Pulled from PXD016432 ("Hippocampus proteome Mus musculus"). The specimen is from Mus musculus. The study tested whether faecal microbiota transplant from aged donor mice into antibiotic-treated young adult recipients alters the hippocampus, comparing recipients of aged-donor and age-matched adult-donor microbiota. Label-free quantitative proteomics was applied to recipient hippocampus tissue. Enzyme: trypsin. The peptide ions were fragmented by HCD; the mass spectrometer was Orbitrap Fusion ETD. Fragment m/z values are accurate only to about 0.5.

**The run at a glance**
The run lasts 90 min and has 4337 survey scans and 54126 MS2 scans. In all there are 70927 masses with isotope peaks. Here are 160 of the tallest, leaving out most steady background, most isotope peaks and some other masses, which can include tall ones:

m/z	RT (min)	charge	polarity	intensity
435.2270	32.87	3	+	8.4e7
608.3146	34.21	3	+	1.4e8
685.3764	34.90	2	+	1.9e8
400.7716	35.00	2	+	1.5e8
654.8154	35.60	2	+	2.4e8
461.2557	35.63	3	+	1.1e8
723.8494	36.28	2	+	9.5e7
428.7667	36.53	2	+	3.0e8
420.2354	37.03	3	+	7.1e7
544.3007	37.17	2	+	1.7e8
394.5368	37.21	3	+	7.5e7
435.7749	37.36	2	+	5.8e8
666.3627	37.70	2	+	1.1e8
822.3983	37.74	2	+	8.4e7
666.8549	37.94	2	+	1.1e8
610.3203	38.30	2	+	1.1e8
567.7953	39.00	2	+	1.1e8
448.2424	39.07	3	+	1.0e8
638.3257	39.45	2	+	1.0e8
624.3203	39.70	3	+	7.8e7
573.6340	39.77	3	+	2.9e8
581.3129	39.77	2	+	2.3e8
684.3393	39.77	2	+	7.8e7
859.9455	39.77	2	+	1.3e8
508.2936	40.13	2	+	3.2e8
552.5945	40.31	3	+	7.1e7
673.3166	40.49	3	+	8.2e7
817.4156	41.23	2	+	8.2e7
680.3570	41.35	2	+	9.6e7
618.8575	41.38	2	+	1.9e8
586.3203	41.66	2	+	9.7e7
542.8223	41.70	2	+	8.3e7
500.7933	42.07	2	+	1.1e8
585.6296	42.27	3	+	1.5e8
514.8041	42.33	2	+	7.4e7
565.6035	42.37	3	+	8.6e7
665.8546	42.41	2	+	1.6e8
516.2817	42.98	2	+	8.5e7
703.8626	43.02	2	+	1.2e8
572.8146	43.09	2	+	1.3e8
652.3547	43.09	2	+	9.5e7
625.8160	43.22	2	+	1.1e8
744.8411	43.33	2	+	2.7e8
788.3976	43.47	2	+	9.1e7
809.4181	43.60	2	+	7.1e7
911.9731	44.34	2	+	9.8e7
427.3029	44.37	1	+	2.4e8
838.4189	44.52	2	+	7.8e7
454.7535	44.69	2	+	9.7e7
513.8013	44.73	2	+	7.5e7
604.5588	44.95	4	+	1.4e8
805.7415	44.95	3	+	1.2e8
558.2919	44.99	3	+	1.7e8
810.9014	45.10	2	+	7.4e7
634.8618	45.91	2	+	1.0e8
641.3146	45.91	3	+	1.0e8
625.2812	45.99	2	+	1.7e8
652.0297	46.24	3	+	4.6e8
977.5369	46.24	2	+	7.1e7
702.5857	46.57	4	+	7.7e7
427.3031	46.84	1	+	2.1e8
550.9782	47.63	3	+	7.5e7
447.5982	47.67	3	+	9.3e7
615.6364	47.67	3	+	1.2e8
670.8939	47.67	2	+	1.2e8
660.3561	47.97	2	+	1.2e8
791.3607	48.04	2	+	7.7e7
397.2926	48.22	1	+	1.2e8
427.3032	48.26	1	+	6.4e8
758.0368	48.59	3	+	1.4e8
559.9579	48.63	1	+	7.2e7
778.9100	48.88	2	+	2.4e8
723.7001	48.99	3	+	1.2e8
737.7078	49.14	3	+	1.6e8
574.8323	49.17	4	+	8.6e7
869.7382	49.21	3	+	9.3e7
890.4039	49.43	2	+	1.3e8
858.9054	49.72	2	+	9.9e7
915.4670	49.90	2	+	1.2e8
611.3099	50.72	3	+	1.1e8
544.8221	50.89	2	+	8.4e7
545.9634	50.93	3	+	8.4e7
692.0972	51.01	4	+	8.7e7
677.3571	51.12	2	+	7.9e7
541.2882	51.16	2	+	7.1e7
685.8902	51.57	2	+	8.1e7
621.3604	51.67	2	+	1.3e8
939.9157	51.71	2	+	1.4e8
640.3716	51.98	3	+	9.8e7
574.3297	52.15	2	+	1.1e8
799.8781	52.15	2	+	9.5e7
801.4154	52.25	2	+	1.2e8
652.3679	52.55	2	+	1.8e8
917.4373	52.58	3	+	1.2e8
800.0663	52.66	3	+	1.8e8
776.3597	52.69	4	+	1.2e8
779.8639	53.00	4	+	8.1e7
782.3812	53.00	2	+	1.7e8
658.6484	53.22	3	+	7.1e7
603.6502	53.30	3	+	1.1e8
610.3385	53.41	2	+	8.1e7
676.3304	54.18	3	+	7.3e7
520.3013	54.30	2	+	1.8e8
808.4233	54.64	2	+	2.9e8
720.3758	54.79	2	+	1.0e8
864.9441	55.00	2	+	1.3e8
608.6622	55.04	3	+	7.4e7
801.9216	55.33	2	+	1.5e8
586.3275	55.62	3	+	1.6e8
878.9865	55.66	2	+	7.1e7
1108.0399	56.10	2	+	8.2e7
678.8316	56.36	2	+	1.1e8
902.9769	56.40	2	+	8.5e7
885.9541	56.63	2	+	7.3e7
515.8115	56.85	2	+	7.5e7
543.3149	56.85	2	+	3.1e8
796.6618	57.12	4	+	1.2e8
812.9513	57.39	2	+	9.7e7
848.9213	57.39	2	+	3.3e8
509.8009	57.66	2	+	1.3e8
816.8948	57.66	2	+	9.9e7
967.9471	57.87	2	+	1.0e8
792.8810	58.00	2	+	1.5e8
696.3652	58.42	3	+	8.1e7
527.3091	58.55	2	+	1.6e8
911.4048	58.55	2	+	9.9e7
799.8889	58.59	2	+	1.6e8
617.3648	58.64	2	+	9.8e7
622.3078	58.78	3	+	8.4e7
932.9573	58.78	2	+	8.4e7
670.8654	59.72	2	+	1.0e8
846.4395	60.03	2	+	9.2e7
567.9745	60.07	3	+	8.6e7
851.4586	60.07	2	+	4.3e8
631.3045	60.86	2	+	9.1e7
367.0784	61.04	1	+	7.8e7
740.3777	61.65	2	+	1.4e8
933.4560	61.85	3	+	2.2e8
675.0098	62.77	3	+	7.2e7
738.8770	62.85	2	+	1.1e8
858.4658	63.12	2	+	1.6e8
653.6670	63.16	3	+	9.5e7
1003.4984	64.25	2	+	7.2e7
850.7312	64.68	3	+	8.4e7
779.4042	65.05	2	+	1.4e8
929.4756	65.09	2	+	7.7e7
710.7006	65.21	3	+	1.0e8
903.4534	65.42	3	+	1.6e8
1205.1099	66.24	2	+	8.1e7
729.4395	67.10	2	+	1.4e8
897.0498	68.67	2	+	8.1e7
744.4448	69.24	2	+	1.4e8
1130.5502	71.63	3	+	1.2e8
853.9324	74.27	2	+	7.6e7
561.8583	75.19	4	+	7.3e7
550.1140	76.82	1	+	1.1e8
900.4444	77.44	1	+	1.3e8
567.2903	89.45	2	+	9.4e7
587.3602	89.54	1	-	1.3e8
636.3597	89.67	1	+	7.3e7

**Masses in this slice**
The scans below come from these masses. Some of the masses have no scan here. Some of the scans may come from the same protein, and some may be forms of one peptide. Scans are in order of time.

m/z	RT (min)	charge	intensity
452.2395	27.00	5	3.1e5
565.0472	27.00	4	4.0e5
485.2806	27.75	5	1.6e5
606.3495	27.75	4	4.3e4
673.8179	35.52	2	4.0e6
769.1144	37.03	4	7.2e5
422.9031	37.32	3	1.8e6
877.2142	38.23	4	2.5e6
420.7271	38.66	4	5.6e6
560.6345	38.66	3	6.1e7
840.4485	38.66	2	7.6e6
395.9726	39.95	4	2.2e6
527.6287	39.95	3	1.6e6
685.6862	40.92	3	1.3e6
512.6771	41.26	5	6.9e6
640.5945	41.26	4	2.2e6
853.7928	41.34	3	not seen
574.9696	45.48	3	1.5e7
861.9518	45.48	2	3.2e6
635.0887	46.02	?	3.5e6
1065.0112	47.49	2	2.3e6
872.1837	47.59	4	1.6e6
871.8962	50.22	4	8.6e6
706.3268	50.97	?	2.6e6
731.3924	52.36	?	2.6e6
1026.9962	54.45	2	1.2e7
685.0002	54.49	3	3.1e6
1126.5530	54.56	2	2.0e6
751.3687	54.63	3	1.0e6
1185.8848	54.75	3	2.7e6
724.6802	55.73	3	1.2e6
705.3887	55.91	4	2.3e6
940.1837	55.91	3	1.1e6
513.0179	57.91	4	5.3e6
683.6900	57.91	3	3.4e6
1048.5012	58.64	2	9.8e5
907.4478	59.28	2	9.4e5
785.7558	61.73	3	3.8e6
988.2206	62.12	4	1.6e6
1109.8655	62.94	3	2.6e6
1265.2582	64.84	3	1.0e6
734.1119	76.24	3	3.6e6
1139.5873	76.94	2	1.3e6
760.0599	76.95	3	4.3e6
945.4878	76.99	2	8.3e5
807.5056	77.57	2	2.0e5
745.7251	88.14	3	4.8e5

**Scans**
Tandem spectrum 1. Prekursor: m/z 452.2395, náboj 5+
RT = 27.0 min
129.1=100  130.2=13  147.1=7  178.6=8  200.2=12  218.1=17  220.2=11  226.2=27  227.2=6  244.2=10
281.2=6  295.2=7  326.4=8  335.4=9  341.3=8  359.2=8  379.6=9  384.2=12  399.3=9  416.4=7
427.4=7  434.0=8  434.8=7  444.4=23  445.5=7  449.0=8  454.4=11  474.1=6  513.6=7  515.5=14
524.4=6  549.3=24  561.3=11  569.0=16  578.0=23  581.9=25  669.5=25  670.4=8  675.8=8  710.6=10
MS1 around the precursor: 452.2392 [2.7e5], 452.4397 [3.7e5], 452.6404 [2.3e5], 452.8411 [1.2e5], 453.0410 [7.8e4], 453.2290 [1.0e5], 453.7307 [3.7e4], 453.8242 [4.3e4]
Rank 1: AKSPMPKS(ph)PVEEVKPKPEAK, very likely; else AKS(ph)PMPKSPVEEVKPKPEAK, long shot
Localization is not certain.
From: Neurofilament medium polypeptide (Nefm, P08553)
Labelled peaks (first sequence): 129.1 is y1-18, 147.1 is y1, 200.2 is b2, 218.1 is y2, 335.4 is y6^2, 384.2 is b4, 399.3 is y7^2, 444.4 is y4, 445.5 is y4 13C, 513.6 is y9^2, 515.5 is b5, 569.0 is y10-18^2, 578.0 is y10^2, 581.9 is y15^3, 669.5 is y6, 670.4 is y6 13C, 675.8 is y12^2, 710.6 is y13-98^2

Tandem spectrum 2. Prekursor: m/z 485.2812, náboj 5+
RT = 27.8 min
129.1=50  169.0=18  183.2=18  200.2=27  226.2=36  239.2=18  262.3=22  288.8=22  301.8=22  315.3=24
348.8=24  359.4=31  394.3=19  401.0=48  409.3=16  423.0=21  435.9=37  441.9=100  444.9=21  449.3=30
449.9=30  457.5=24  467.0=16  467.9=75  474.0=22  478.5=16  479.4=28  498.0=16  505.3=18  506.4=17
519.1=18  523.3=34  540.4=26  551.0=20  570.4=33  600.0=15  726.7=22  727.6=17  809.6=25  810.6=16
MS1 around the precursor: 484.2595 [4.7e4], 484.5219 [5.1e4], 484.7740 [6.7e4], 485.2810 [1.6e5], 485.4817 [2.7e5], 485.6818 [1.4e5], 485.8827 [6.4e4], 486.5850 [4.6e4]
Rank 1: RAHGTPPPVSPKPPPPPTAPKPAK, very likely
From: Caskin-1 (Caskin1, Q6P9K8)
Labelled peaks: 129.1 is a1 or y1-18, 183.2 is b3^2, 200.2 is a2 or y2-18, 262.3 is b5^2, 315.3 is y3, 359.4 is b7^2, 441.9 is b13^3, 457.5 is b9^2, 505.3 is b5-18, 523.3 is b5, 540.4 is y5, 551.0 is y11^2, 809.6 is y8, 810.6 is y8 13C

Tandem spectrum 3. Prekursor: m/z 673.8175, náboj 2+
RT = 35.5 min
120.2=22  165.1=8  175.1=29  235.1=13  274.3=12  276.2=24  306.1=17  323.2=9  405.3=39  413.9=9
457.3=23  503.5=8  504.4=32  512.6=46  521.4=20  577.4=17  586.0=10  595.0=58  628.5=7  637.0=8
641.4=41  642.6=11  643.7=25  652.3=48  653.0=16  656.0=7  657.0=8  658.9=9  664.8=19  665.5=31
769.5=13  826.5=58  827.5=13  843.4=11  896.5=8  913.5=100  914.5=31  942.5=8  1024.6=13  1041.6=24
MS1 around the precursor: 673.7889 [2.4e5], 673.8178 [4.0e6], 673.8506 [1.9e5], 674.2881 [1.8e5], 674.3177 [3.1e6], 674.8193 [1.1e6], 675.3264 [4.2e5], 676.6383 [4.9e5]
Rank 1: (carb)-DFQSGQHVMVR, very likely
From: Vesicle-fusing ATPase (Nsf, P46460)
Labelled peaks: 120.2 is immonium F, 175.1 is y1, 274.3 is y2, 306.1 is b2, 405.3 is y3, 413.9 is y7^2, 457.3 is y8^2, 504.4 is y4, 521.4 is b4 or y9^2, 595.0 is y10^2, 641.4 is y5, 642.6 is y5 13C, 664.8 is parent-18^2, 769.5 is y6, 826.5 is y7, 827.5 is y7 13C, 843.4 is b7, 896.5 is y8-17, 913.5 is y8, 914.5 is y8 13C, 942.5 is b8, 1024.6 is y9-17, 1041.6 is y9

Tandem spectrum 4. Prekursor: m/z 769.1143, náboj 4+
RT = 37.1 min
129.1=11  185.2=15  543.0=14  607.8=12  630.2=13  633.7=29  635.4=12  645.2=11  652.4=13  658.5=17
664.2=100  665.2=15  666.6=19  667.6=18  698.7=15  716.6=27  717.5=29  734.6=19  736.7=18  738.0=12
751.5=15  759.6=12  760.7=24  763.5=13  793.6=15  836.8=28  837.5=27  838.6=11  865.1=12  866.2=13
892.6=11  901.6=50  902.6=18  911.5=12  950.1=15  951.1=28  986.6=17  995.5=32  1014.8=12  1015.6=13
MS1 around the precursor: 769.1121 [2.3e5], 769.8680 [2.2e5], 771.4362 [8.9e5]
Rank 1: KAEGATLSN(deam)ATGAVESTSQAGDRGSVSSYDR, toss-up; else KAEGATLSNATGAVESTSQ(deam)AGDRGSVSSYDR, long shot
Localization is not certain.
From: Protein kinase C and casein kinase substrate in neurons protein 1 (Pacsin1, Q61644), if the peptide is right
Labelled peaks (first sequence): 635.4 is y12^2, 734.6 is y22^3, 793.6 is y15^2, 836.8 is y16^2, 901.6 is y17^2, 951.1 is y18^2, 986.6 is y19^2

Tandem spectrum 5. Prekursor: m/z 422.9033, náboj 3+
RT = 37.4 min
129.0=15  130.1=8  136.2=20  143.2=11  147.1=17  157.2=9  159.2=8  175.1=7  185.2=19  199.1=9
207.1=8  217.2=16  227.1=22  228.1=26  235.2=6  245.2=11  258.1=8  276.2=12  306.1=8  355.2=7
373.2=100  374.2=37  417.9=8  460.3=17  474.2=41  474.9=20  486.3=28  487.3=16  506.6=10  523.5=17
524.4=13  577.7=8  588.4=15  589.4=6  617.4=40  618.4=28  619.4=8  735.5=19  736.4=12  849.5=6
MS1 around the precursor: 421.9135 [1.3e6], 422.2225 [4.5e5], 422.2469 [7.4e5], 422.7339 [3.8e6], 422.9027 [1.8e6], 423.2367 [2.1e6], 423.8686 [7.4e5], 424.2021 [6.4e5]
Rank 1: IAAYLFKGNNR, near certain
From: Clathrin heavy chain 1 (Cltc, Q68FD5)
Labelled peaks: 136.2 is immonium Y, 157.2 is a2 or y1-18, 175.1 is y1, 185.2 is b2, 228.1 is a3, 460.3 is y4, 506.6 is y8^2, 577.7 is y10^2, 588.4 is y5, 589.4 is y5 13C, 735.5 is y6

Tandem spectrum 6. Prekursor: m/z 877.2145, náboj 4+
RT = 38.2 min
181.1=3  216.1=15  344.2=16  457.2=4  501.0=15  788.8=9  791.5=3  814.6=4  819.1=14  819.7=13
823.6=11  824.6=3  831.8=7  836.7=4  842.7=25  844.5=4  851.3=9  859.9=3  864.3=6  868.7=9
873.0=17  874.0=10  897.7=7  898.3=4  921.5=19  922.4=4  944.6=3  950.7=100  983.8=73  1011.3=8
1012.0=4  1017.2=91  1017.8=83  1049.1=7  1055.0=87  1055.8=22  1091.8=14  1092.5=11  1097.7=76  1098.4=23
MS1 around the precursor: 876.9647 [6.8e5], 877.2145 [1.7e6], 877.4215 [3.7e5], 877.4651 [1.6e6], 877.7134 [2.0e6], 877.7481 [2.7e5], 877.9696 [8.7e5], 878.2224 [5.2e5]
Rank 1: SQQLTVSAAQKPRPSSGNLLQSPEPSYGPARPR isolated at M+1, very likely
From: Ras/Rap GTPase-activating protein SynGAP (Syngap1, F6SEU4)
Labelled peaks: 216.1 is b2, 344.2 is b3, 457.2 is b4, 501.0 is y9^2, 788.8 is y22^3, 897.7 is y25^3, 921.5 is y26^3, 1017.2 is y29^3, 1055.0 is y30^3 or y20^2, 1097.7 is y31^3

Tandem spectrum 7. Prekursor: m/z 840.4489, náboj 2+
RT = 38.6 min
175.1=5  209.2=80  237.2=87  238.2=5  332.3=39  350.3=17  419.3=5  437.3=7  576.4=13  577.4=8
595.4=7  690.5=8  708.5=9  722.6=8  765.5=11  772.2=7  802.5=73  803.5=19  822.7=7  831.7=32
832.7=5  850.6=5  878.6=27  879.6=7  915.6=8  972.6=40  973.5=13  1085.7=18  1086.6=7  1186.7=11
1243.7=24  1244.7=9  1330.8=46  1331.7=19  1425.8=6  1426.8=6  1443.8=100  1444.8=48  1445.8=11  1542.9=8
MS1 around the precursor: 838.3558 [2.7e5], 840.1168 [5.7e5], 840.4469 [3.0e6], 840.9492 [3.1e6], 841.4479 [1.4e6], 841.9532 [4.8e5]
Rank 1: HVLSGTLGIPEHTYR, near certain
From: Thy-1 membrane glycoprotein (Thy1, P01831)
Labelled peaks: 175.1 is y1, 209.2 is a2, 237.2 is b2, 332.3 is b3-18, 350.3 is b3, 419.3 is b4-18, 437.3 is b4, 576.4 is y4, 595.4 is b6, 690.5 is b7-18, 708.5 is b7, 722.6 is y13^2, 765.5 is b8, 772.2 is y14^2, 802.5 is y6, 803.5 is y6 13C, 831.7 is parent-18^2, 850.6 is a9, 878.6 is b9, 879.6 is b9 13C, 915.6 is y7, 972.6 is y8, 973.5 is y8 13C, 1085.7 is y9, 1186.7 is y10, 1243.7 is y11, 1244.7 is y11 13C, 1330.8 is y12, 1331.7 is y12 13C, 1425.8 is y13-18, 1443.8 is y13, 1444.8 is y13 13C, 1542.9 is y14

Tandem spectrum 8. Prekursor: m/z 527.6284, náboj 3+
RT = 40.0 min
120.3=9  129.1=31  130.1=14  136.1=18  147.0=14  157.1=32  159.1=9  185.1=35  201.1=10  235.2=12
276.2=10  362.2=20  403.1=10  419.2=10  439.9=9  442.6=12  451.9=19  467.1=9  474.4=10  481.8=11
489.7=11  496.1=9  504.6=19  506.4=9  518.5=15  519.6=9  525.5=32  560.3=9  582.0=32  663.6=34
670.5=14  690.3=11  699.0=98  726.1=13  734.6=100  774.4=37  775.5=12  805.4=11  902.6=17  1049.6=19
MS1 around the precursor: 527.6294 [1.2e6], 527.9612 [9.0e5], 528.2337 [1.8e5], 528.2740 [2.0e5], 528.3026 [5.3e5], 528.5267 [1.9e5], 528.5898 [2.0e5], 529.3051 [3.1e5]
Relative to scan 5, the neutral mass is about 314.18 Da heavier. The peaks in common include scan 5's b2. Moved by the same mass, divided by the ion's charge: scan 5's y4 to 774.4 (y6 here), y5 to 902.6 (y7 here), y6 to 1049.6 (y8 here), y8^2 to 663.6 (y10^2 here), y10^2 to 734.6 (y12^2 here).
Rank 1: IAAYLFKGNNRWK, near certain
From: Clathrin heavy chain 1 (Cltc, Q68FD5)
Labelled peaks: 120.3 is immonium F, 129.1 is y1-18, 136.1 is immonium Y, 147.0 is y1, 157.1 is a2, 159.1 is immonium W, 185.1 is b2, 419.2 is b4, 451.9 is y7^2, 489.7 is b9^2, 525.5 is y8^2, 582.0 is y9^2, 663.6 is y10^2, 699.0 is y11^2, 734.6 is y12^2, 774.4 is y6, 775.5 is y6 13C, 902.6 is y7, 1049.6 is y8

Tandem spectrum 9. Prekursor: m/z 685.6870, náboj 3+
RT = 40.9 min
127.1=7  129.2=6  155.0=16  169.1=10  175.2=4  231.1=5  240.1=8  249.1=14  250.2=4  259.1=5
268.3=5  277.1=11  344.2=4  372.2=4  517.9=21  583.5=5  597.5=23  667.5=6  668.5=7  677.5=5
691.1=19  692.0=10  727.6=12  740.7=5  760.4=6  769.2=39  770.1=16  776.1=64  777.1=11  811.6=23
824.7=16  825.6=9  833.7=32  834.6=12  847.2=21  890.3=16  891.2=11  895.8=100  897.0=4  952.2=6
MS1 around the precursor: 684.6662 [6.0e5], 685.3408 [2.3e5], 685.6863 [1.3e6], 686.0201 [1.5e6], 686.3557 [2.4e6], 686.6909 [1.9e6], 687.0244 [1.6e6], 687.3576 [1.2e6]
Rank 1: EFIEGVSQFSVKGDKEQK, very likely
From: Calcineurin subunit B type 1 (Ppp3r1, Q63810)
Labelled peaks: 129.2 is y1-18, 249.1 is a2, 259.1 is b2-18, 277.1 is b2, 372.2 is b3-18, 583.5 is y10^2, 667.5 is b12-18^2, 691.1 is y12^2, 740.7 is y13^2, 769.2 is y14^2, 824.7 is y15-18^2, 833.7 is y15^2, 890.3 is b8 or y16^2

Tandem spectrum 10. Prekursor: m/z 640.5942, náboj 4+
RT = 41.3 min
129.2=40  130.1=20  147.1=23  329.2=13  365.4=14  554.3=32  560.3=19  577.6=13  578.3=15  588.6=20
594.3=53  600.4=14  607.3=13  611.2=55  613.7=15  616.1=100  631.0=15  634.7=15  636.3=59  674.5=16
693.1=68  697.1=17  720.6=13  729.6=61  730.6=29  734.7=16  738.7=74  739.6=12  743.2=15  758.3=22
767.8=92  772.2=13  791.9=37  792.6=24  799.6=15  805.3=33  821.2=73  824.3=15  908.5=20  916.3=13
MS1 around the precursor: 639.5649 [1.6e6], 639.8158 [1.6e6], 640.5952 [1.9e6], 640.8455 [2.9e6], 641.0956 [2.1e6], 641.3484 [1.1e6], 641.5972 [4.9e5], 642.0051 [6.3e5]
Rank 1: VSC(cam)HGLLDRDTLTKPHPC(cam)VLLK, near certain
From: Copine-6 (Cpne6, Q9Z140)
Labelled peaks: 129.2 is y1-18, 147.1 is y1, 329.2 is b3-18, 365.4 is y6^2, 560.3 is y14^3, 577.6 is b10^2, 611.2 is b16^3, 693.1 is y18^3, 697.1 is b18^3, 729.6 is y6, 730.6 is y6 13C, 738.7 is y19^3, 767.8 is b20^3 or b7, 791.9 is y20^3, 805.3 is b21^3, 821.2 is y21^3, 916.3 is b16^2

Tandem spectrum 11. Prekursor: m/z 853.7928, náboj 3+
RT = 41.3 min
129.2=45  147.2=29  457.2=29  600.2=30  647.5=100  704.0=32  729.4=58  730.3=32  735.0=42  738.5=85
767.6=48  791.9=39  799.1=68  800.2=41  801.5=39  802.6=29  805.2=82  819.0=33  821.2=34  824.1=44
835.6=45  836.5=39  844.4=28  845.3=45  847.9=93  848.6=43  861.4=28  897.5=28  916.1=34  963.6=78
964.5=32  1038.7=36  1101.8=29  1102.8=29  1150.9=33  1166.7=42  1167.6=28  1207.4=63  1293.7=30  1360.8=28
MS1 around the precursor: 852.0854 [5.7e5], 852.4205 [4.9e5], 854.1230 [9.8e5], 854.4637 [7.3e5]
Same neutral mass as scan 10, at another charge and at about the same time. Shared peaks include that scan's b16^2, b21^3, y1, y6, y19^3, y20^3 and y21^3.
Rank 1: VSC(cam)HGLLDRDTLTKPHPC(cam)VLLK, very likely
From: Copine-6 (Cpne6, Q9Z140)
Labelled peaks: 129.2 is y1-18, 147.2 is y1, 704.0 is y12^2, 729.4 is y6, 730.3 is y6 13C, 735.0 is b13^2, 738.5 is y19^3, 767.6 is b7 or b20^3, 791.9 is y20^3, 799.1 is b14^2, 805.2 is b21^3, 821.2 is y21^3, 897.5 is y15^2, 916.1 is b16^2, 963.6 is y8, 964.5 is y8 13C, 1038.7 is b9 or y18^2, 1150.9 is b20^2, 1207.4 is b21^2

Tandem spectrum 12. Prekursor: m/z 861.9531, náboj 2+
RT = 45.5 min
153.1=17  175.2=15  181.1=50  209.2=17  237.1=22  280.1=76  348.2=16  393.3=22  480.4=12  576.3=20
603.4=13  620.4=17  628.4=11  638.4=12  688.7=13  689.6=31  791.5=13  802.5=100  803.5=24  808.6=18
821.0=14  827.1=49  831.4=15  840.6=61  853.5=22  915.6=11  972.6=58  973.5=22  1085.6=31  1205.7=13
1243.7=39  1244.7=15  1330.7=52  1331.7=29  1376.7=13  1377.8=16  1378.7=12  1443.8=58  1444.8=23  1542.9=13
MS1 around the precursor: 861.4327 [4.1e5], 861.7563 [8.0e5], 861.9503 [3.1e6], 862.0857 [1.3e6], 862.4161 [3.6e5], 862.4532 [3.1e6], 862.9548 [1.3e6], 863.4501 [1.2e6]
Relative to scan 7, this peptide measures about 43.01 Da heavier. The peaks in common include scan 7's y6, y7, y8, y9, y11, y12, y13 and y14. Shifted by that mass: that scan's b2 to 280.1, b3 to 393.3, b4 to 480.4, b6 to 638.4, b8 to 808.6.
Rank 1: (carb)-HVLSGTLGIPEHTYR, very likely
From: Thy-1 membrane glycoprotein (Thy1, P01831)
Labelled peaks: 153.1 is a1, 175.2 is y1, 181.1 is b1, 280.1 is b2, 393.3 is b3, 480.4 is b4, 576.3 is y4, 620.4 is b6-18, 638.4 is b6, 802.5 is y6, 803.5 is y6 13C, 808.6 is b8, 915.6 is y7, 972.6 is y8, 973.5 is y8 13C, 1085.6 is y9, 1243.7 is y11, 1244.7 is y11 13C, 1330.7 is y12, 1331.7 is y12 13C, 1443.8 is y13, 1444.8 is y13 13C, 1542.9 is y14

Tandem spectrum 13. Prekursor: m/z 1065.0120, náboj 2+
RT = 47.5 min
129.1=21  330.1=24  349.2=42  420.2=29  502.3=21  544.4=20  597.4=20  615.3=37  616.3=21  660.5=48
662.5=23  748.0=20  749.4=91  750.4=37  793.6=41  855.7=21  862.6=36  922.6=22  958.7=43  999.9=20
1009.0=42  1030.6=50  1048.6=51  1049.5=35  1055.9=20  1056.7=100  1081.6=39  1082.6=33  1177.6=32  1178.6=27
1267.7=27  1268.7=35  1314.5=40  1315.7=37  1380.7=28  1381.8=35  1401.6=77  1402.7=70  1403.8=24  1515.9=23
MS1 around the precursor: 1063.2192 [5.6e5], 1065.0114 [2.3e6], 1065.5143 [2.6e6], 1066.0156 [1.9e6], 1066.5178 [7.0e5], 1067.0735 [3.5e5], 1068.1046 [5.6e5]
Rank 1: ITAEEAISHEWISGNAASDK, near certain
From: CaM kinase-like vesicle-associated protein (Camkv, Q3UHL1)
Labelled peaks: 129.1 is y1-18, 349.2 is y3, 420.2 is y4, 544.4 is b5, 597.4 is b6-18, 615.3 is b6, 662.5 is y7, 749.4 is y8, 750.4 is y8 13C, 793.6 is y15^2, 855.7 is b16^2, 862.6 is y9, 922.6 is y17^2, 1048.6 is y10, 1049.5 is y10 13C, 1055.9 is parent-18^2, 1081.6 is b10, 1082.6 is b10 13C, 1177.6 is y11, 1178.6 is y11 13C, 1267.7 is b11, 1314.5 is y12, 1315.7 is y12 13C, 1380.7 is b12, 1401.6 is y13, 1402.7 is y13 13C

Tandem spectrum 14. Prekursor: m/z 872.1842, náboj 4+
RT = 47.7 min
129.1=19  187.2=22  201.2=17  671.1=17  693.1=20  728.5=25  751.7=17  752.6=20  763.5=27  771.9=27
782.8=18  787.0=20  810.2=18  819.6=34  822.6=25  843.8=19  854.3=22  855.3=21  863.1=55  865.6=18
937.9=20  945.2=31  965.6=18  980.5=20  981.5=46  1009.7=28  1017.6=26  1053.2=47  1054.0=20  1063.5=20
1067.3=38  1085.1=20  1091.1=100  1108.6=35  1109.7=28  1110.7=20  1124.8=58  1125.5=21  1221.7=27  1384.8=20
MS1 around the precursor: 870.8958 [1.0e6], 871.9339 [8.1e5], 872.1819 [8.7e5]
Rank 1: ITAEEAISHEWISGNAASDKNIKDGVC(cam)AQIEK isolated at M+1, very likely
From: CaM kinase-like vesicle-associated protein (Camkv, Q3UHL1)
Labelled peaks: 129.1 is y1-18, 187.2 is a2, 728.5 is b7, 981.5 is y18^2 or y27^3, 1009.7 is y19^2, 1053.2 is y20^2, 1063.5 is b10-18, 1067.3 is y29^3, 1091.1 is y30^3, 1124.8 is y31^3

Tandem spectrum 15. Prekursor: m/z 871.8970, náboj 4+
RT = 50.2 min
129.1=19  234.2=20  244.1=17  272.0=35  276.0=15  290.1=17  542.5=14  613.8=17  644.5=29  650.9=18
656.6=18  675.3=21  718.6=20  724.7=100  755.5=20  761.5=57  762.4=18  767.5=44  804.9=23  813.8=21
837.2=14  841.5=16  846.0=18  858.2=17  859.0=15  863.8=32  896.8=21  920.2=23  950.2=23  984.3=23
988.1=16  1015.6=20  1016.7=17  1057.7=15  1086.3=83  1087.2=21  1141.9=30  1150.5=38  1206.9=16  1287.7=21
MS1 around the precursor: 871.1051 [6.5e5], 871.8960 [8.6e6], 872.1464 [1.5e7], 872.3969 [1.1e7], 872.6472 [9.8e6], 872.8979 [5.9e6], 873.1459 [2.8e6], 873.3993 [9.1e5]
Rank 1: unassigned

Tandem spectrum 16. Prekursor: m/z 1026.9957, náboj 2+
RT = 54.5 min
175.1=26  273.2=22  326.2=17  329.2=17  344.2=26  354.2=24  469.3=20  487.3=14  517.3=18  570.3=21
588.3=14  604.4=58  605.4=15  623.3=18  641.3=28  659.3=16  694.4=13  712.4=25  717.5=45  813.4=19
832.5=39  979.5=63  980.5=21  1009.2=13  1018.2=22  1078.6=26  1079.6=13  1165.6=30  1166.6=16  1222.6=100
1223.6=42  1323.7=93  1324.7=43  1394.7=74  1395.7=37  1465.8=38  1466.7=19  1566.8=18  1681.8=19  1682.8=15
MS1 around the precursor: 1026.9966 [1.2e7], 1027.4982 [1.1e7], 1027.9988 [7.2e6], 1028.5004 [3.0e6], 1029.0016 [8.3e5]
Rank 1: GTGGVDTAATGSVFDISNLDR, near certain
From: Creatine kinase U-type, mitochondrial (Ckmt1, P30275)
Labelled peaks: 175.1 is y1, 273.2 is b4, 344.2 is a5, 354.2 is b5-18, 469.3 is b6-18, 487.3 is b6, 517.3 is y4, 570.3 is b7-18, 588.3 is b7, 604.4 is y5, 605.4 is y5 13C, 641.3 is b8-18, 659.3 is b8, 712.4 is b9-18, 717.5 is y6, 813.4 is b10-18, 832.5 is y7, 979.5 is y8, 980.5 is y8 13C, 1018.2 is parent-18^2, 1078.6 is y9, 1079.6 is y9 13C, 1165.6 is y10, 1166.6 is y10 13C, 1222.6 is y11, 1223.6 is y11 13C, 1323.7 is y12, 1324.7 is y12 13C, 1394.7 is y13, 1395.7 is y13 13C, 1465.8 is y14, 1466.7 is y14 13C, 1566.8 is y15, 1681.8 is y16, 1682.8 is y16 13C

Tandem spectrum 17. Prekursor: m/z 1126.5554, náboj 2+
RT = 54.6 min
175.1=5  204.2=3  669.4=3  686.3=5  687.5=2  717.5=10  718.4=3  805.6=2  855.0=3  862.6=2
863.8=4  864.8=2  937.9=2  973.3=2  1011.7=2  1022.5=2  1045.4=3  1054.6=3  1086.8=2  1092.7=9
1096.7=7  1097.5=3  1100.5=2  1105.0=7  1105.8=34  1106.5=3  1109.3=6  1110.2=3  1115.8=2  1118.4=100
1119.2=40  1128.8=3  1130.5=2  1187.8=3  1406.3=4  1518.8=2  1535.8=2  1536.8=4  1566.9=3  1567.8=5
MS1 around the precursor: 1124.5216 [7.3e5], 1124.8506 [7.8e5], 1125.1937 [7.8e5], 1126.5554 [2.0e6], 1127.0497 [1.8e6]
Rank 1: (carb)-RGTGGVDTAATGSVFDISNLDR, long shot
From: Creatine kinase U-type, mitochondrial (Ckmt1, P30275), if the peptide is right
Labelled peaks: 175.1 is y1, 669.4 is b7-17, 686.3 is b7, 687.5 is b7 13C, 717.5 is y6, 718.4 is y6 13C, 1118.4 is parent-17^2, 1518.8 is b16-17, 1535.8 is b16, 1566.9 is y15

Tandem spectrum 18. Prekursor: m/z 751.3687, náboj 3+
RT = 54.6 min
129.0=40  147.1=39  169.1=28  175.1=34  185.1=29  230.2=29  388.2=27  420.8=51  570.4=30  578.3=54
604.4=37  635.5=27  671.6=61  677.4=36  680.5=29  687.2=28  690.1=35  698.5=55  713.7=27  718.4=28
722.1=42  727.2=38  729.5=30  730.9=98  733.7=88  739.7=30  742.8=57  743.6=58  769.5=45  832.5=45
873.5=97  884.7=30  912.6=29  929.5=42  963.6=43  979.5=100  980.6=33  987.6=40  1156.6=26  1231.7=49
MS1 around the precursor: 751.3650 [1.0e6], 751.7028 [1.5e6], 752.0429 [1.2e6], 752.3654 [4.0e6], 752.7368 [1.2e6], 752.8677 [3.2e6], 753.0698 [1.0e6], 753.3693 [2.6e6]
Rank 1: (carb)-RGTGGVDTAATGSVFDISNLDR, long shot
From: Creatine kinase U-type, mitochondrial (Ckmt1, P30275), if the peptide is right
Labelled peaks: 129.0 is b2^2, 175.1 is y1, 604.4 is y5, 733.7 is y14^2, 832.5 is y7, 912.6 is b10-17, 929.5 is b10, 979.5 is y8, 980.6 is y8 13C, 1156.6 is b13-18

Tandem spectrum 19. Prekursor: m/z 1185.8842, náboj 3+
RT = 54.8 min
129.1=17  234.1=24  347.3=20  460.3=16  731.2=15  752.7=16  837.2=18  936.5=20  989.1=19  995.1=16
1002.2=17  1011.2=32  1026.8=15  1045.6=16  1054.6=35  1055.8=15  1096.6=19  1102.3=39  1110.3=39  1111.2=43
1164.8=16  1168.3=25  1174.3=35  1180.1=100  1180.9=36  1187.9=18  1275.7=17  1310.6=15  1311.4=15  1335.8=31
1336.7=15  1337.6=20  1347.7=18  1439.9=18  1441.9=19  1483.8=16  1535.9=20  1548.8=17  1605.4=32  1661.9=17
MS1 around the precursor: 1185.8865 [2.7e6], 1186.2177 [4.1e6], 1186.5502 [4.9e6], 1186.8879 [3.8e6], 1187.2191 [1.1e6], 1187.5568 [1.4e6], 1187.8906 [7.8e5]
Rank 1: KEC(cam)ENC(cam)DC(cam)LQGFQLTHSLGGGTGSGMGTLLISK, near certain
From: Tubulin beta-3 chain (Tubb3, Q9ERD7)
Labelled peaks: 129.1 is y1-18, 234.1 is y2, 347.3 is y3, 460.3 is y4 or y9^2, 837.2 is y18^2, 936.5 is b7, 1002.2 is b16-18^2, 1011.2 is b16^2, 1045.6 is y11-18 or b17-18^2, 1054.6 is b17^2, 1102.3 is b18-18^2, 1110.3 is y23^2, 1111.2 is b18^2, 1164.8 is y12, 1168.3 is b20^2, 1174.3 is y24^2, 1180.1 is parent-18^3, 1187.9 is b21-18^2 or b21-17^2, 1275.7 is b23^2, 1335.8 is y15, 1336.7 is y15 13C, 1337.6 is b10, 1347.7 is b25^2, 1441.9 is b27^2, 1535.9 is y17, 1548.8 is b29^2, 1605.4 is b30^2, 1661.9 is b31^2

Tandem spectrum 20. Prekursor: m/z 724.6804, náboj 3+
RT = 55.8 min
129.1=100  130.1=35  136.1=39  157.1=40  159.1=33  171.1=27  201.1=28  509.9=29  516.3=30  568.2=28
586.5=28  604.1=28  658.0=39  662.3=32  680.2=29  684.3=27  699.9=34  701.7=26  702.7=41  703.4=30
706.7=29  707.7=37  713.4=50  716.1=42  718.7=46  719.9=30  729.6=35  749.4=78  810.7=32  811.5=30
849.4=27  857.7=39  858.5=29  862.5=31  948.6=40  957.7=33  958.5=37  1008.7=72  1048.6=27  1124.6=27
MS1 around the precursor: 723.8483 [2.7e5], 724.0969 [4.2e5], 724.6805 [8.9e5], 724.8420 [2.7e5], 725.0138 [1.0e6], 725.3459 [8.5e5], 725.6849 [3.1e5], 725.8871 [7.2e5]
Against scan 13, the neutral mass is about 43.01 Da heavier. Recurring here: that scan's y7, y8, y9 and y10. Shifted by that mass: that scan's b10 to 1124.6.
Rank 1: (carb)-ITAEEAISHEWISGNAASDK, very likely
From: CaM kinase-like vesicle-associated protein (Camkv, Q3UHL1)
Labelled peaks: 129.1 is a1 or y1-18, 157.1 is b1, 159.1 is immonium W, 658.0 is y12^2, 662.3 is y7, 701.7 is y13^2, 703.4 is b12-18^2, 718.7 is parent-18^3, 749.4 is y8, 857.7 is y16^2, 858.5 is b8, 862.5 is y9, 957.7 is y18^2, 1008.7 is y19^2, 1048.6 is y10, 1124.6 is b10

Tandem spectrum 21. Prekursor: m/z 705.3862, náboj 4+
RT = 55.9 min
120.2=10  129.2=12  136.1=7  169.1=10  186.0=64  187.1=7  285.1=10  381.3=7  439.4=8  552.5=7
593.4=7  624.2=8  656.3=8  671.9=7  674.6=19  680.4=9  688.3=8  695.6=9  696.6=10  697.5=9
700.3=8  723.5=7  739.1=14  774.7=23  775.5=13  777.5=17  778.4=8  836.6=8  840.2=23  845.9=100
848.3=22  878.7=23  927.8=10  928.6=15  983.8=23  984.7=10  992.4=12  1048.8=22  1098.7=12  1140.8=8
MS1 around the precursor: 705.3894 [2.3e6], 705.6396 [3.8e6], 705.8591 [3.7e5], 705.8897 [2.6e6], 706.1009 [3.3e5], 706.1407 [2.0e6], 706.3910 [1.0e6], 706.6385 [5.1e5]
Rank 1: ANVPNKVIQC(cam)FAETGQVQKIVLYAK, near certain
From: Clathrin heavy chain 1 (Cltc, Q68FD5)
Labelled peaks: 120.2 is immonium F, 129.2 is y1-18, 136.1 is immonium Y, 169.1 is b2-17, 186.0 is b2, 285.1 is b3, 381.3 is y3, 593.4 is y5, 671.9 is b12^2, 674.6 is y12^2, 723.5 is b7, 739.1 is y13^2, 774.7 is y14^2, 836.6 is b8, 845.9 is y22^3, 848.3 is y15^2, 878.7 is y23^3, 927.8 is y16^2, 992.4 is y17^2, 1048.8 is y18^2

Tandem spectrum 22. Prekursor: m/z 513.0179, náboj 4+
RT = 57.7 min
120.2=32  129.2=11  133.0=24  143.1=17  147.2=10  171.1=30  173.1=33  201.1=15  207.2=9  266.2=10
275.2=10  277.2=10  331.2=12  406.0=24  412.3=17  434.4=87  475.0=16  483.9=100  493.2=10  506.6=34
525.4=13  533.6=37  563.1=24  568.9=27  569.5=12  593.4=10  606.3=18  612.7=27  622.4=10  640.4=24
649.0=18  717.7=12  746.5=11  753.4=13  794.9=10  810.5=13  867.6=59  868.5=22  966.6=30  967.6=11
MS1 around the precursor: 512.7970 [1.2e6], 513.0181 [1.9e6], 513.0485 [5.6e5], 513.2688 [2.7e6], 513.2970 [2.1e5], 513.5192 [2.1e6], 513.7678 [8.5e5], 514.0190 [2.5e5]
Rank 1: ISFEEFC(cam)AVVGGLDIHKK, near certain
From: Calcineurin subunit B type 1 (Ppp3r1, Q63810)
Labelled peaks: 120.2 is immonium F, 129.2 is y1-18, 147.2 is y1, 173.1 is a2, 201.1 is b2, 275.2 is y2, 406.0 is y7^2, 412.3 is y3, 434.4 is y8^2, 475.0 is y9-18^2, 483.9 is y9^2, 525.4 is y4, 533.6 is y10^2, 568.9 is y11^2, 606.3 is b5, 622.4 is y5-18, 640.4 is y5, 649.0 is y12^2 or b12^2, 753.4 is b6, 810.5 is y7, 867.6 is y8, 868.5 is y8 13C, 966.6 is y9, 967.6 is y9 13C

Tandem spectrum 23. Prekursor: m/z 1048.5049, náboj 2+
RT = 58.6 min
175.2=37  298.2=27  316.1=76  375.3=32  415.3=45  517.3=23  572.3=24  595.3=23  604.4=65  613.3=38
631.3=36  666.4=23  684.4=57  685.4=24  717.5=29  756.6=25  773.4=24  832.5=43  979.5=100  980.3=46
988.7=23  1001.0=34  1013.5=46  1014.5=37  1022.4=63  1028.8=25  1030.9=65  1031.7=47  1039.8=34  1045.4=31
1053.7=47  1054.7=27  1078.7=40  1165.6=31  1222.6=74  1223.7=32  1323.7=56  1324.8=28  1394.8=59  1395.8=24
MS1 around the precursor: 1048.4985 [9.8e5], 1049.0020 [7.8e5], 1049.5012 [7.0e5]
Against scan 16, the neutral mass is about 43.02 Da heavier. Shared peaks include that scan's y6, y7, y8, y9, y10, y11, y12 and y13. Moved by the same mass: that scan's b4 to 316.1, b7 to 631.3.
Rank 1: (carb)-GTGGVDTAATGSVFDISNLDR, likely
From: Creatine kinase U-type, mitochondrial (Ckmt1, P30275), if the peptide is right
Labelled peaks: 175.2 is y1, 298.2 is b4-18, 316.1 is b4, 415.3 is b5, 517.3 is y4, 604.4 is y5, 613.3 is b7-18, 631.3 is b7, 684.4 is b8-18, 685.4 is b8-18 13C, 717.5 is y6, 773.4 is b9, 832.5 is y7, 979.5 is y8, 1039.8 is parent-18^2, 1078.7 is y9, 1165.6 is y10, 1222.6 is y11, 1223.7 is y11 13C, 1323.7 is y12, 1324.8 is y12 13C, 1394.8 is y13, 1395.8 is y13 13C

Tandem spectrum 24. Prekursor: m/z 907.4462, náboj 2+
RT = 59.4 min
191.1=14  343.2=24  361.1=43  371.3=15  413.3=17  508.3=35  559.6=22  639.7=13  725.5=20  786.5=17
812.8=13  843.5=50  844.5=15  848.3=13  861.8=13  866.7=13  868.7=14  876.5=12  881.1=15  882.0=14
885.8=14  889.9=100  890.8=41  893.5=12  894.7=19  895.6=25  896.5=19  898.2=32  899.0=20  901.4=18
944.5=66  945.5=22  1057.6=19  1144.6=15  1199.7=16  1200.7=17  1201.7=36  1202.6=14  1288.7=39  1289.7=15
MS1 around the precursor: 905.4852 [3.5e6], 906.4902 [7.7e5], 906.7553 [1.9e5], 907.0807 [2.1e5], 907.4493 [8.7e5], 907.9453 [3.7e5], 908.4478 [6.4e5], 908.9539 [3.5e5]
Rank 1: (carb)-FSTFSGSITGPLYTHR, very likely
From: Neurofilament medium polypeptide (Nefm, P08553)
Labelled peaks: 191.1 is b1, 361.1 is b3-18, 413.3 is y3, 508.3 is b4-18, 786.5 is y6, 812.8 is y15^2, 843.5 is y7, 844.5 is y7 13C, 898.2 is parent-18^2, 944.5 is y8, 945.5 is y8 13C, 1057.6 is y9, 1144.6 is y10, 1201.7 is y11, 1202.6 is y11 13C, 1288.7 is y12, 1289.7 is y12 13C

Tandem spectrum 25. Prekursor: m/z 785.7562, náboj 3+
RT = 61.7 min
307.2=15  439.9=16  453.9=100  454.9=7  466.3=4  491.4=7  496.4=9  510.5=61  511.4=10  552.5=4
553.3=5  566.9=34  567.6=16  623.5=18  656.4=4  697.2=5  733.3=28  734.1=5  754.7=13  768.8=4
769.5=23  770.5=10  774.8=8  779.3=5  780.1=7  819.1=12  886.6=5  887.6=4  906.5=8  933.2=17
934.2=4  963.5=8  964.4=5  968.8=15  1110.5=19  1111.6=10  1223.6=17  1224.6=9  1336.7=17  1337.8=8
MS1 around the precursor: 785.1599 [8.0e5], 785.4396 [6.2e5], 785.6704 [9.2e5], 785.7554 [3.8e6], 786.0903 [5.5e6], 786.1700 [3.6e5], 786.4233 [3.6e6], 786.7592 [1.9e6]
Rank 1: RLGANSGLHIIIFDEIDAIC(cam)K, near certain
From: Vesicle-fusing ATPase (Nsf, P46460)
Labelled peaks: 307.2 is y2, 453.9 is b9^2, 491.4 is y4, 510.5 is b10^2, 566.9 is b11^2, 623.5 is b12^2, 656.4 is b7, 697.2 is b13^2, 734.1 is y20^3, 754.7 is b14^2, 769.5 is b8, 770.5 is b8 13C, 780.1 is parent-18^3, 819.1 is b15^2, 906.5 is b9, 933.2 is b17^2, 963.5 is y8, 964.4 is y8 13C, 968.8 is b18^2, 1110.5 is y9, 1111.6 is y9 13C, 1223.6 is y10, 1224.6 is y10 13C, 1336.7 is y11, 1337.8 is y11 13C

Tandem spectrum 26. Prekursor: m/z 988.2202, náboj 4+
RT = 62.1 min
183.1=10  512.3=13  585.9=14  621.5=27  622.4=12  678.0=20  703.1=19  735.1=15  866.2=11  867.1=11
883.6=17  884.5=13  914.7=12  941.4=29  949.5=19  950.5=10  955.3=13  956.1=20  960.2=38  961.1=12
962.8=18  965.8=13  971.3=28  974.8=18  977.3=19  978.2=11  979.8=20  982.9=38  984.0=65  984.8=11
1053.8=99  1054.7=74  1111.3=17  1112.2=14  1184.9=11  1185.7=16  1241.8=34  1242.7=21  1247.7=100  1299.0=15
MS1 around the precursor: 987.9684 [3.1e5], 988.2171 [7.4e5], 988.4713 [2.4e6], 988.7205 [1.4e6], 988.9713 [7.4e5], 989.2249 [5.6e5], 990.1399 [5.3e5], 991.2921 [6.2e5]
Rank 1: IPPNFEVSHDFAINFDPENPEC(cam)EEISGVIASYRR isolated at M+1, toss-up; else IPPNFEVSHDFAINFDPEN(deam)PEC(cam)EEISGVIASYRR, long shot
From: Copine-6 (Cpne6, Q9Z140), if the peptide is right
Labelled peaks (first sequence): 183.1 is a2, 678.0 is b12^2, 883.6 is y15^2 or y23-18^3, 971.3 is b17^2, 1053.8 is y18^2, 1111.3 is y19^2, 1184.9 is y20^2, 1241.8 is y21^2

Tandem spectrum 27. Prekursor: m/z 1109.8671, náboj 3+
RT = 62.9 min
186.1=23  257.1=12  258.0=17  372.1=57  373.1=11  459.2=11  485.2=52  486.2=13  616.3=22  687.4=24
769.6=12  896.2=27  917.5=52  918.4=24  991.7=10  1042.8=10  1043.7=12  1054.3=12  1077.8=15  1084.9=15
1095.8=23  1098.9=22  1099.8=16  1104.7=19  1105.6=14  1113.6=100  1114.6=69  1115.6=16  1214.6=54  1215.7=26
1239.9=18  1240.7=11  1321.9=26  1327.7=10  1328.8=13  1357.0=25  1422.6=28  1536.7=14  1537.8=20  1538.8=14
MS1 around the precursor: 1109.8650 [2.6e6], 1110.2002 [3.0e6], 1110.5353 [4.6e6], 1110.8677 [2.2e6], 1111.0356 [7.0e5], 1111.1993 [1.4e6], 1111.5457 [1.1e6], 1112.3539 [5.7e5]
Rank 1: (carb)-AAADLMAYC(cam)EAHAKEDPLLTPVPASENPFR, toss-up
From: Guanine nucleotide-binding protein G(I)/G(S)/G(O) subunit gamma-2 (Gng2, P63213), if the peptide is right
Labelled peaks: 186.1 is b2, 257.1 is b3, 372.1 is b4, 373.1 is b4 13C, 459.2 is y8^2, 485.2 is b5, 486.2 is b5 13C, 616.3 is b6, 687.4 is b7, 769.6 is y14^2, 896.2 is b16^2, 917.5 is y8, 918.4 is y8 13C, 1113.6 is y10, 1114.6 is y10 13C, 1214.6 is y11, 1215.7 is y11 13C, 1239.9 is y22^2, 1327.7 is y12, 1357.0 is y24^2, 1422.6 is y25^2, 1536.7 is y27^2, 1537.8 is y14, 1538.8 is y14 13C

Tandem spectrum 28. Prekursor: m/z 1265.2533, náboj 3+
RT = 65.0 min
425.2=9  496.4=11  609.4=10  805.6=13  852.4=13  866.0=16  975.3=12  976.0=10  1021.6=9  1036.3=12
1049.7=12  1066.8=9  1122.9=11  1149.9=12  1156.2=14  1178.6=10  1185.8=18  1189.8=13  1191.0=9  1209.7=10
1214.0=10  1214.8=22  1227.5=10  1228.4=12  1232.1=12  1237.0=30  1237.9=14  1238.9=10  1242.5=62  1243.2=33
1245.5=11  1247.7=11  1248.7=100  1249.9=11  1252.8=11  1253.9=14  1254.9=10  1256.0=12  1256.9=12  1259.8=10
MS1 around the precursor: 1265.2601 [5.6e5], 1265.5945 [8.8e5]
Rank 1: IPPNFEVSHDFAIN(deam)FDPENPEC(cam)EEISGVIASYR, long shot; else IPPNFEVSHDFAINFDPEN(deam)PEC(cam)EEISGVIASYR, long shot; else IPPNFEVSHDFAINFDPENPEC(cam)EEISGVIASYR isolated at M+1, long shot; else IPPN(deam)FEVSHDFAINFDPENPEC(cam)EEISGVIASYR, long shot
From: Copine-6 (Cpne6, Q9Z140), if the peptide is right
Labelled peaks (first sequence): 425.2 is y3, 496.4 is y4, 609.4 is y5, 805.6 is y14^2, 852.4 is y8, 975.3 is y17^2, 1021.6 is b9, 1036.3 is b18^2, 1256.0 is y22^2

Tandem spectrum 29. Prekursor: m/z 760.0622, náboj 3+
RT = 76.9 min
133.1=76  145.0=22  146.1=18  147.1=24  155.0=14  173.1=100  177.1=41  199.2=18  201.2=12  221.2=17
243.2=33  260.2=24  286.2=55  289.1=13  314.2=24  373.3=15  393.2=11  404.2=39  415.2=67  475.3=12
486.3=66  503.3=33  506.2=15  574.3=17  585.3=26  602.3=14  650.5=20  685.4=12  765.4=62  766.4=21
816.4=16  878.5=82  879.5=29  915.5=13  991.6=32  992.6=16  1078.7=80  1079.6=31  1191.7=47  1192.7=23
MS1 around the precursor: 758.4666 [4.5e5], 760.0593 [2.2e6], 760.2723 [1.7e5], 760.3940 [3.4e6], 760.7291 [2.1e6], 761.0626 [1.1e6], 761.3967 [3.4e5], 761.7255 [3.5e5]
Rank 1: (carb)-ELEAVC(cam)QDVLSLLDNYLIK, very likely
From: 14-3-3 protein gamma (Ywhag, P61982)
Labelled peaks: 145.0 is a1, 147.1 is y1, 173.1 is b1, 243.2 is y2-17, 260.2 is y2, 286.2 is b2, 373.3 is y3, 415.2 is b3, 486.3 is b4, 585.3 is b5, 650.5 is y5, 765.4 is y6, 766.4 is y6 13C, 878.5 is y7, 879.5 is y7 13C, 991.6 is y8, 992.6 is y8 13C, 1078.7 is y9, 1079.6 is y9 13C, 1191.7 is y10, 1192.7 is y10 13C

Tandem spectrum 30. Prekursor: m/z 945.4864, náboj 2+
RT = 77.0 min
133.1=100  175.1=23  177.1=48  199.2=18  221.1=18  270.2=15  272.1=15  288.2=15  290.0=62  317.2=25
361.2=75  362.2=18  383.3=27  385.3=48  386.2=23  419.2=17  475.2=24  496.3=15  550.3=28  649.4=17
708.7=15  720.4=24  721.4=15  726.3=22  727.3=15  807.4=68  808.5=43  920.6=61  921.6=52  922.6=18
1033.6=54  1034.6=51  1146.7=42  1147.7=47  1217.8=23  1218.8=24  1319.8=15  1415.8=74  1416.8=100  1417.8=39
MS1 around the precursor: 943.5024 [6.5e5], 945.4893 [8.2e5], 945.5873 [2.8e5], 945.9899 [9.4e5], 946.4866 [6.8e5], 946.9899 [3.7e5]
Rank 1: (carb)-DMANPTALLLSAVMMLR, likely
From: Isocitrate dehydrogenase [NAD] subunit alpha, mitochondrial (Idh3a, Q9D6R2), if the peptide is right
Labelled peaks: 175.1 is y1, 270.2 is y2-18, 272.1 is b2-18, 288.2 is y2, 290.0 is b2, 361.2 is b3, 362.2 is b3 13C, 419.2 is y3, 475.2 is b4, 550.3 is y4, 649.4 is y5, 708.7 is y13^2, 720.4 is y6, 726.3 is b7-18, 807.4 is y7, 808.5 is y7 13C, 920.6 is y8, 1033.6 is y9, 1146.7 is y10, 1217.8 is y11, 1415.8 is y13

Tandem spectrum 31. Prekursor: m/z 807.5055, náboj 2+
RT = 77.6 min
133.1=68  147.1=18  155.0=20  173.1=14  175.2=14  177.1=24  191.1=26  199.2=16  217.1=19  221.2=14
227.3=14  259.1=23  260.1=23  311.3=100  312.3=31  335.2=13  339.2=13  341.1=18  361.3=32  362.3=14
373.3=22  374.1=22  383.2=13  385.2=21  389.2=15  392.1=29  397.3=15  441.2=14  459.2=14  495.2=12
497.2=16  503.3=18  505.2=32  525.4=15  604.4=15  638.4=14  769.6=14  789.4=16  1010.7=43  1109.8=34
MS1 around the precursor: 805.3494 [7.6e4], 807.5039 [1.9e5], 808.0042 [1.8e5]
Rank 1: (carb)-FSNLVLQALLVLLK, very likely
From: Vesicle-fusing ATPase (Nsf, P46460)
Labelled peaks: 147.1 is y1, 191.1 is b1, 260.1 is b2-18 or y2, 373.3 is y3, 374.1 is b3-18, 385.2 is y7^2, 392.1 is b3, 505.2 is b4, 604.4 is b5, 769.6 is y7, 1010.7 is y9, 1109.8 is y10

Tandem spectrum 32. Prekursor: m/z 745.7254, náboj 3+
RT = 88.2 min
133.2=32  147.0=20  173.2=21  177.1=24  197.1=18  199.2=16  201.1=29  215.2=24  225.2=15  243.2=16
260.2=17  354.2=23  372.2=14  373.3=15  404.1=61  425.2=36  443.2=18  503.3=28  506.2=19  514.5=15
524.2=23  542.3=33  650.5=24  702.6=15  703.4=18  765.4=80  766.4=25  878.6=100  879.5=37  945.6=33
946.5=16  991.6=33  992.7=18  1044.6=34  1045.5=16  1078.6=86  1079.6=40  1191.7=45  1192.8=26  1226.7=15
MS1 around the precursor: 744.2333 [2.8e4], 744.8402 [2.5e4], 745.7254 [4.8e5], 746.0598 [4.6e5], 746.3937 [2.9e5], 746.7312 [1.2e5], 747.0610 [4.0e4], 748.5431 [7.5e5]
Relative to scan 29, this peptide measures about 43.01 Da lighter. The peaks in common include that scan's y2, y3, y5, y6, y7, y8, y9 and y10. Moved by the same mass: that scan's b3 to 372.2, b4 to 443.2, b5 to 542.3.
Rank 1: ELEAVC(cam)QDVLSLLDNYLIK, near certain
From: 14-3-3 protein gamma (Ywhag, P61982)
Labelled peaks: 147.0 is y1, 215.2 is a2, 225.2 is b2-18, 243.2 is b2 or y2-17, 260.2 is y2, 354.2 is b3-18, 372.2 is b3, 373.3 is y3, 425.2 is b4-18, 443.2 is b4, 542.3 is b5, 650.5 is y5, 703.4 is y12^2, 765.4 is y6, 766.4 is y6 13C, 878.6 is y7, 879.5 is y7 13C, 945.6 is b8, 946.5 is b8 13C, 991.6 is y8, 992.7 is y8 13C, 1044.6 is b9, 1045.5 is b9 13C, 1078.6 is y9, 1079.6 is y9 13C, 1191.7 is y10, 1192.8 is y10 13C, 1226.7 is b11-18

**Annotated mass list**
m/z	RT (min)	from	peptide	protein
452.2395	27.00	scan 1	AKSPMPKS(ph)PVEEVKPKPEAK (site uncertain)	Nefm
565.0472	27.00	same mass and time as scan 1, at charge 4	AKSPMPKS(ph)PVEEVKPKPEAK (site uncertain)	Nefm
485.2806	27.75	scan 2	RAHGTPPPVSPKPPPPPTAPKPAK	Caskin1
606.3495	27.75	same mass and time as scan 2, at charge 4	RAHGTPPPVSPKPPPPPTAPKPAK	Caskin1
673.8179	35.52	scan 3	(carb)-DFQSGQHVMVR	Nsf
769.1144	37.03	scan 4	KAEGATLSN(deam)ATGAVESTSQAGDRGSVSSYDR (uncertain)	Pacsin1, if the peptide is right
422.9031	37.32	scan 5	IAAYLFKGNNR	Cltc
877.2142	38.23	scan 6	SQQLTVSAAQKPRPSSGNLLQSPEPSYGPARPR isolated at M+1	Syngap1
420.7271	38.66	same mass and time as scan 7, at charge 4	HVLSGTLGIPEHTYR	Thy1
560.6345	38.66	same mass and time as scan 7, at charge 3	HVLSGTLGIPEHTYR	Thy1
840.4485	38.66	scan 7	HVLSGTLGIPEHTYR	Thy1
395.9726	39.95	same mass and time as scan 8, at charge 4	IAAYLFKGNNRWK	Cltc
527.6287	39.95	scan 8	IAAYLFKGNNRWK	Cltc
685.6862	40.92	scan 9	EFIEGVSQFSVKGDKEQK	Ppp3r1
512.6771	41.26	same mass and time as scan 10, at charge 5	VSC(cam)HGLLDRDTLTKPHPC(cam)VLLK	Cpne6
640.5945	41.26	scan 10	VSC(cam)HGLLDRDTLTKPHPC(cam)VLLK	Cpne6
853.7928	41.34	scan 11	VSC(cam)HGLLDRDTLTKPHPC(cam)VLLK	Cpne6
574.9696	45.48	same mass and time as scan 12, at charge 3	(carb)-HVLSGTLGIPEHTYR	Thy1
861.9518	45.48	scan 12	(carb)-HVLSGTLGIPEHTYR	Thy1
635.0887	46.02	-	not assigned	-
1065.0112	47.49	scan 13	ITAEEAISHEWISGNAASDK	Camkv
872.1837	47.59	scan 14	ITAEEAISHEWISGNAASDKNIKDGVC(cam)AQIEK isolated at M+1	Camkv
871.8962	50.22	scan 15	not assigned	-
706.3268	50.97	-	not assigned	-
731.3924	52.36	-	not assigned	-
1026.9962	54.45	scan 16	GTGGVDTAATGSVFDISNLDR	Ckmt1
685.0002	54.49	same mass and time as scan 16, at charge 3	GTGGVDTAATGSVFDISNLDR	Ckmt1
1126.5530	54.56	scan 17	(carb)-RGTGGVDTAATGSVFDISNLDR (only a guess)	Ckmt1, if the peptide is right
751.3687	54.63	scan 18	(carb)-RGTGGVDTAATGSVFDISNLDR (only a guess)	Ckmt1, if the peptide is right
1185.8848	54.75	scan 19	KEC(cam)ENC(cam)DC(cam)LQGFQLTHSLGGGTGSGMGTLLISK	Tubb3
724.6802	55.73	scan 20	(carb)-ITAEEAISHEWISGNAASDK	Camkv
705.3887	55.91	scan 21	ANVPNKVIQC(cam)FAETGQVQKIVLYAK	Cltc
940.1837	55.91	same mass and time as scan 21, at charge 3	ANVPNKVIQC(cam)FAETGQVQKIVLYAK	Cltc
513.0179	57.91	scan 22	ISFEEFC(cam)AVVGGLDIHKK	Ppp3r1
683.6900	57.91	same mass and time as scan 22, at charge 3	ISFEEFC(cam)AVVGGLDIHKK	Ppp3r1
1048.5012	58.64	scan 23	(carb)-GTGGVDTAATGSVFDISNLDR (uncertain)	Ckmt1, if the peptide is right
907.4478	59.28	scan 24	(carb)-FSTFSGSITGPLYTHR	Nefm
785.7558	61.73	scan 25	RLGANSGLHIIIFDEIDAIC(cam)K	Nsf
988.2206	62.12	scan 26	IPPNFEVSHDFAINFDPENPEC(cam)EEISGVIASYRR isolated at M+1 (uncertain)	Cpne6, if the peptide is right
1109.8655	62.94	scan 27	(carb)-AAADLMAYC(cam)EAHAKEDPLLTPVPASENPFR (only a guess)	Gng2, if the peptide is right
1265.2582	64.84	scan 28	IPPNFEVSHDFAIN(deam)FDPENPEC(cam)EEISGVIASYR (only a guess)	Cpne6, if the peptide is right
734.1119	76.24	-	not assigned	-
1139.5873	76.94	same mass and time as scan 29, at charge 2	(carb)-ELEAVC(cam)QDVLSLLDNYLIK	Ywhag
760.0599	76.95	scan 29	(carb)-ELEAVC(cam)QDVLSLLDNYLIK	Ywhag
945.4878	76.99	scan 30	(carb)-DMANPTALLLSAVMMLR (uncertain)	Idh3a, if the peptide is right
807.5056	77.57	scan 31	(carb)-FSNLVLQALLVLLK	Nsf
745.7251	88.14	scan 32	ELEAVC(cam)QDVLSLLDNYLIK	Ywhag

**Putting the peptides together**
- Scans 1 and 24: 2 peptides of Neurofilament medium polypeptide (Nefm, P08553). These scans cover residues 410-425 and 603-622 of its 848 residues.
- Scans 3, 25 and 31: 3 peptides of Vesicle-fusing ATPase (Nsf, P46460). These scans cover residues 28-38, 315-335 and 618-631 of its 744 residues.
- Scans 5, 8 and 21: 3 peptides of Clathrin heavy chain 1 (Cltc, Q68FD5). These scans cover residues 482-506 and 1510-1522 of its 1675 residues.
- Scans 9 and 22: 2 peptides of Calcineurin subunit B type 1 (Ppp3r1, Q63810). These scans cover residues 74-91 and 148-165 of its 170 residues.
- Scans 13, 14 and 20: 2 peptides of CaM kinase-like vesicle-associated protein (Camkv, Q3UHL1). These scans cover residues 275-306 of its 512 residues.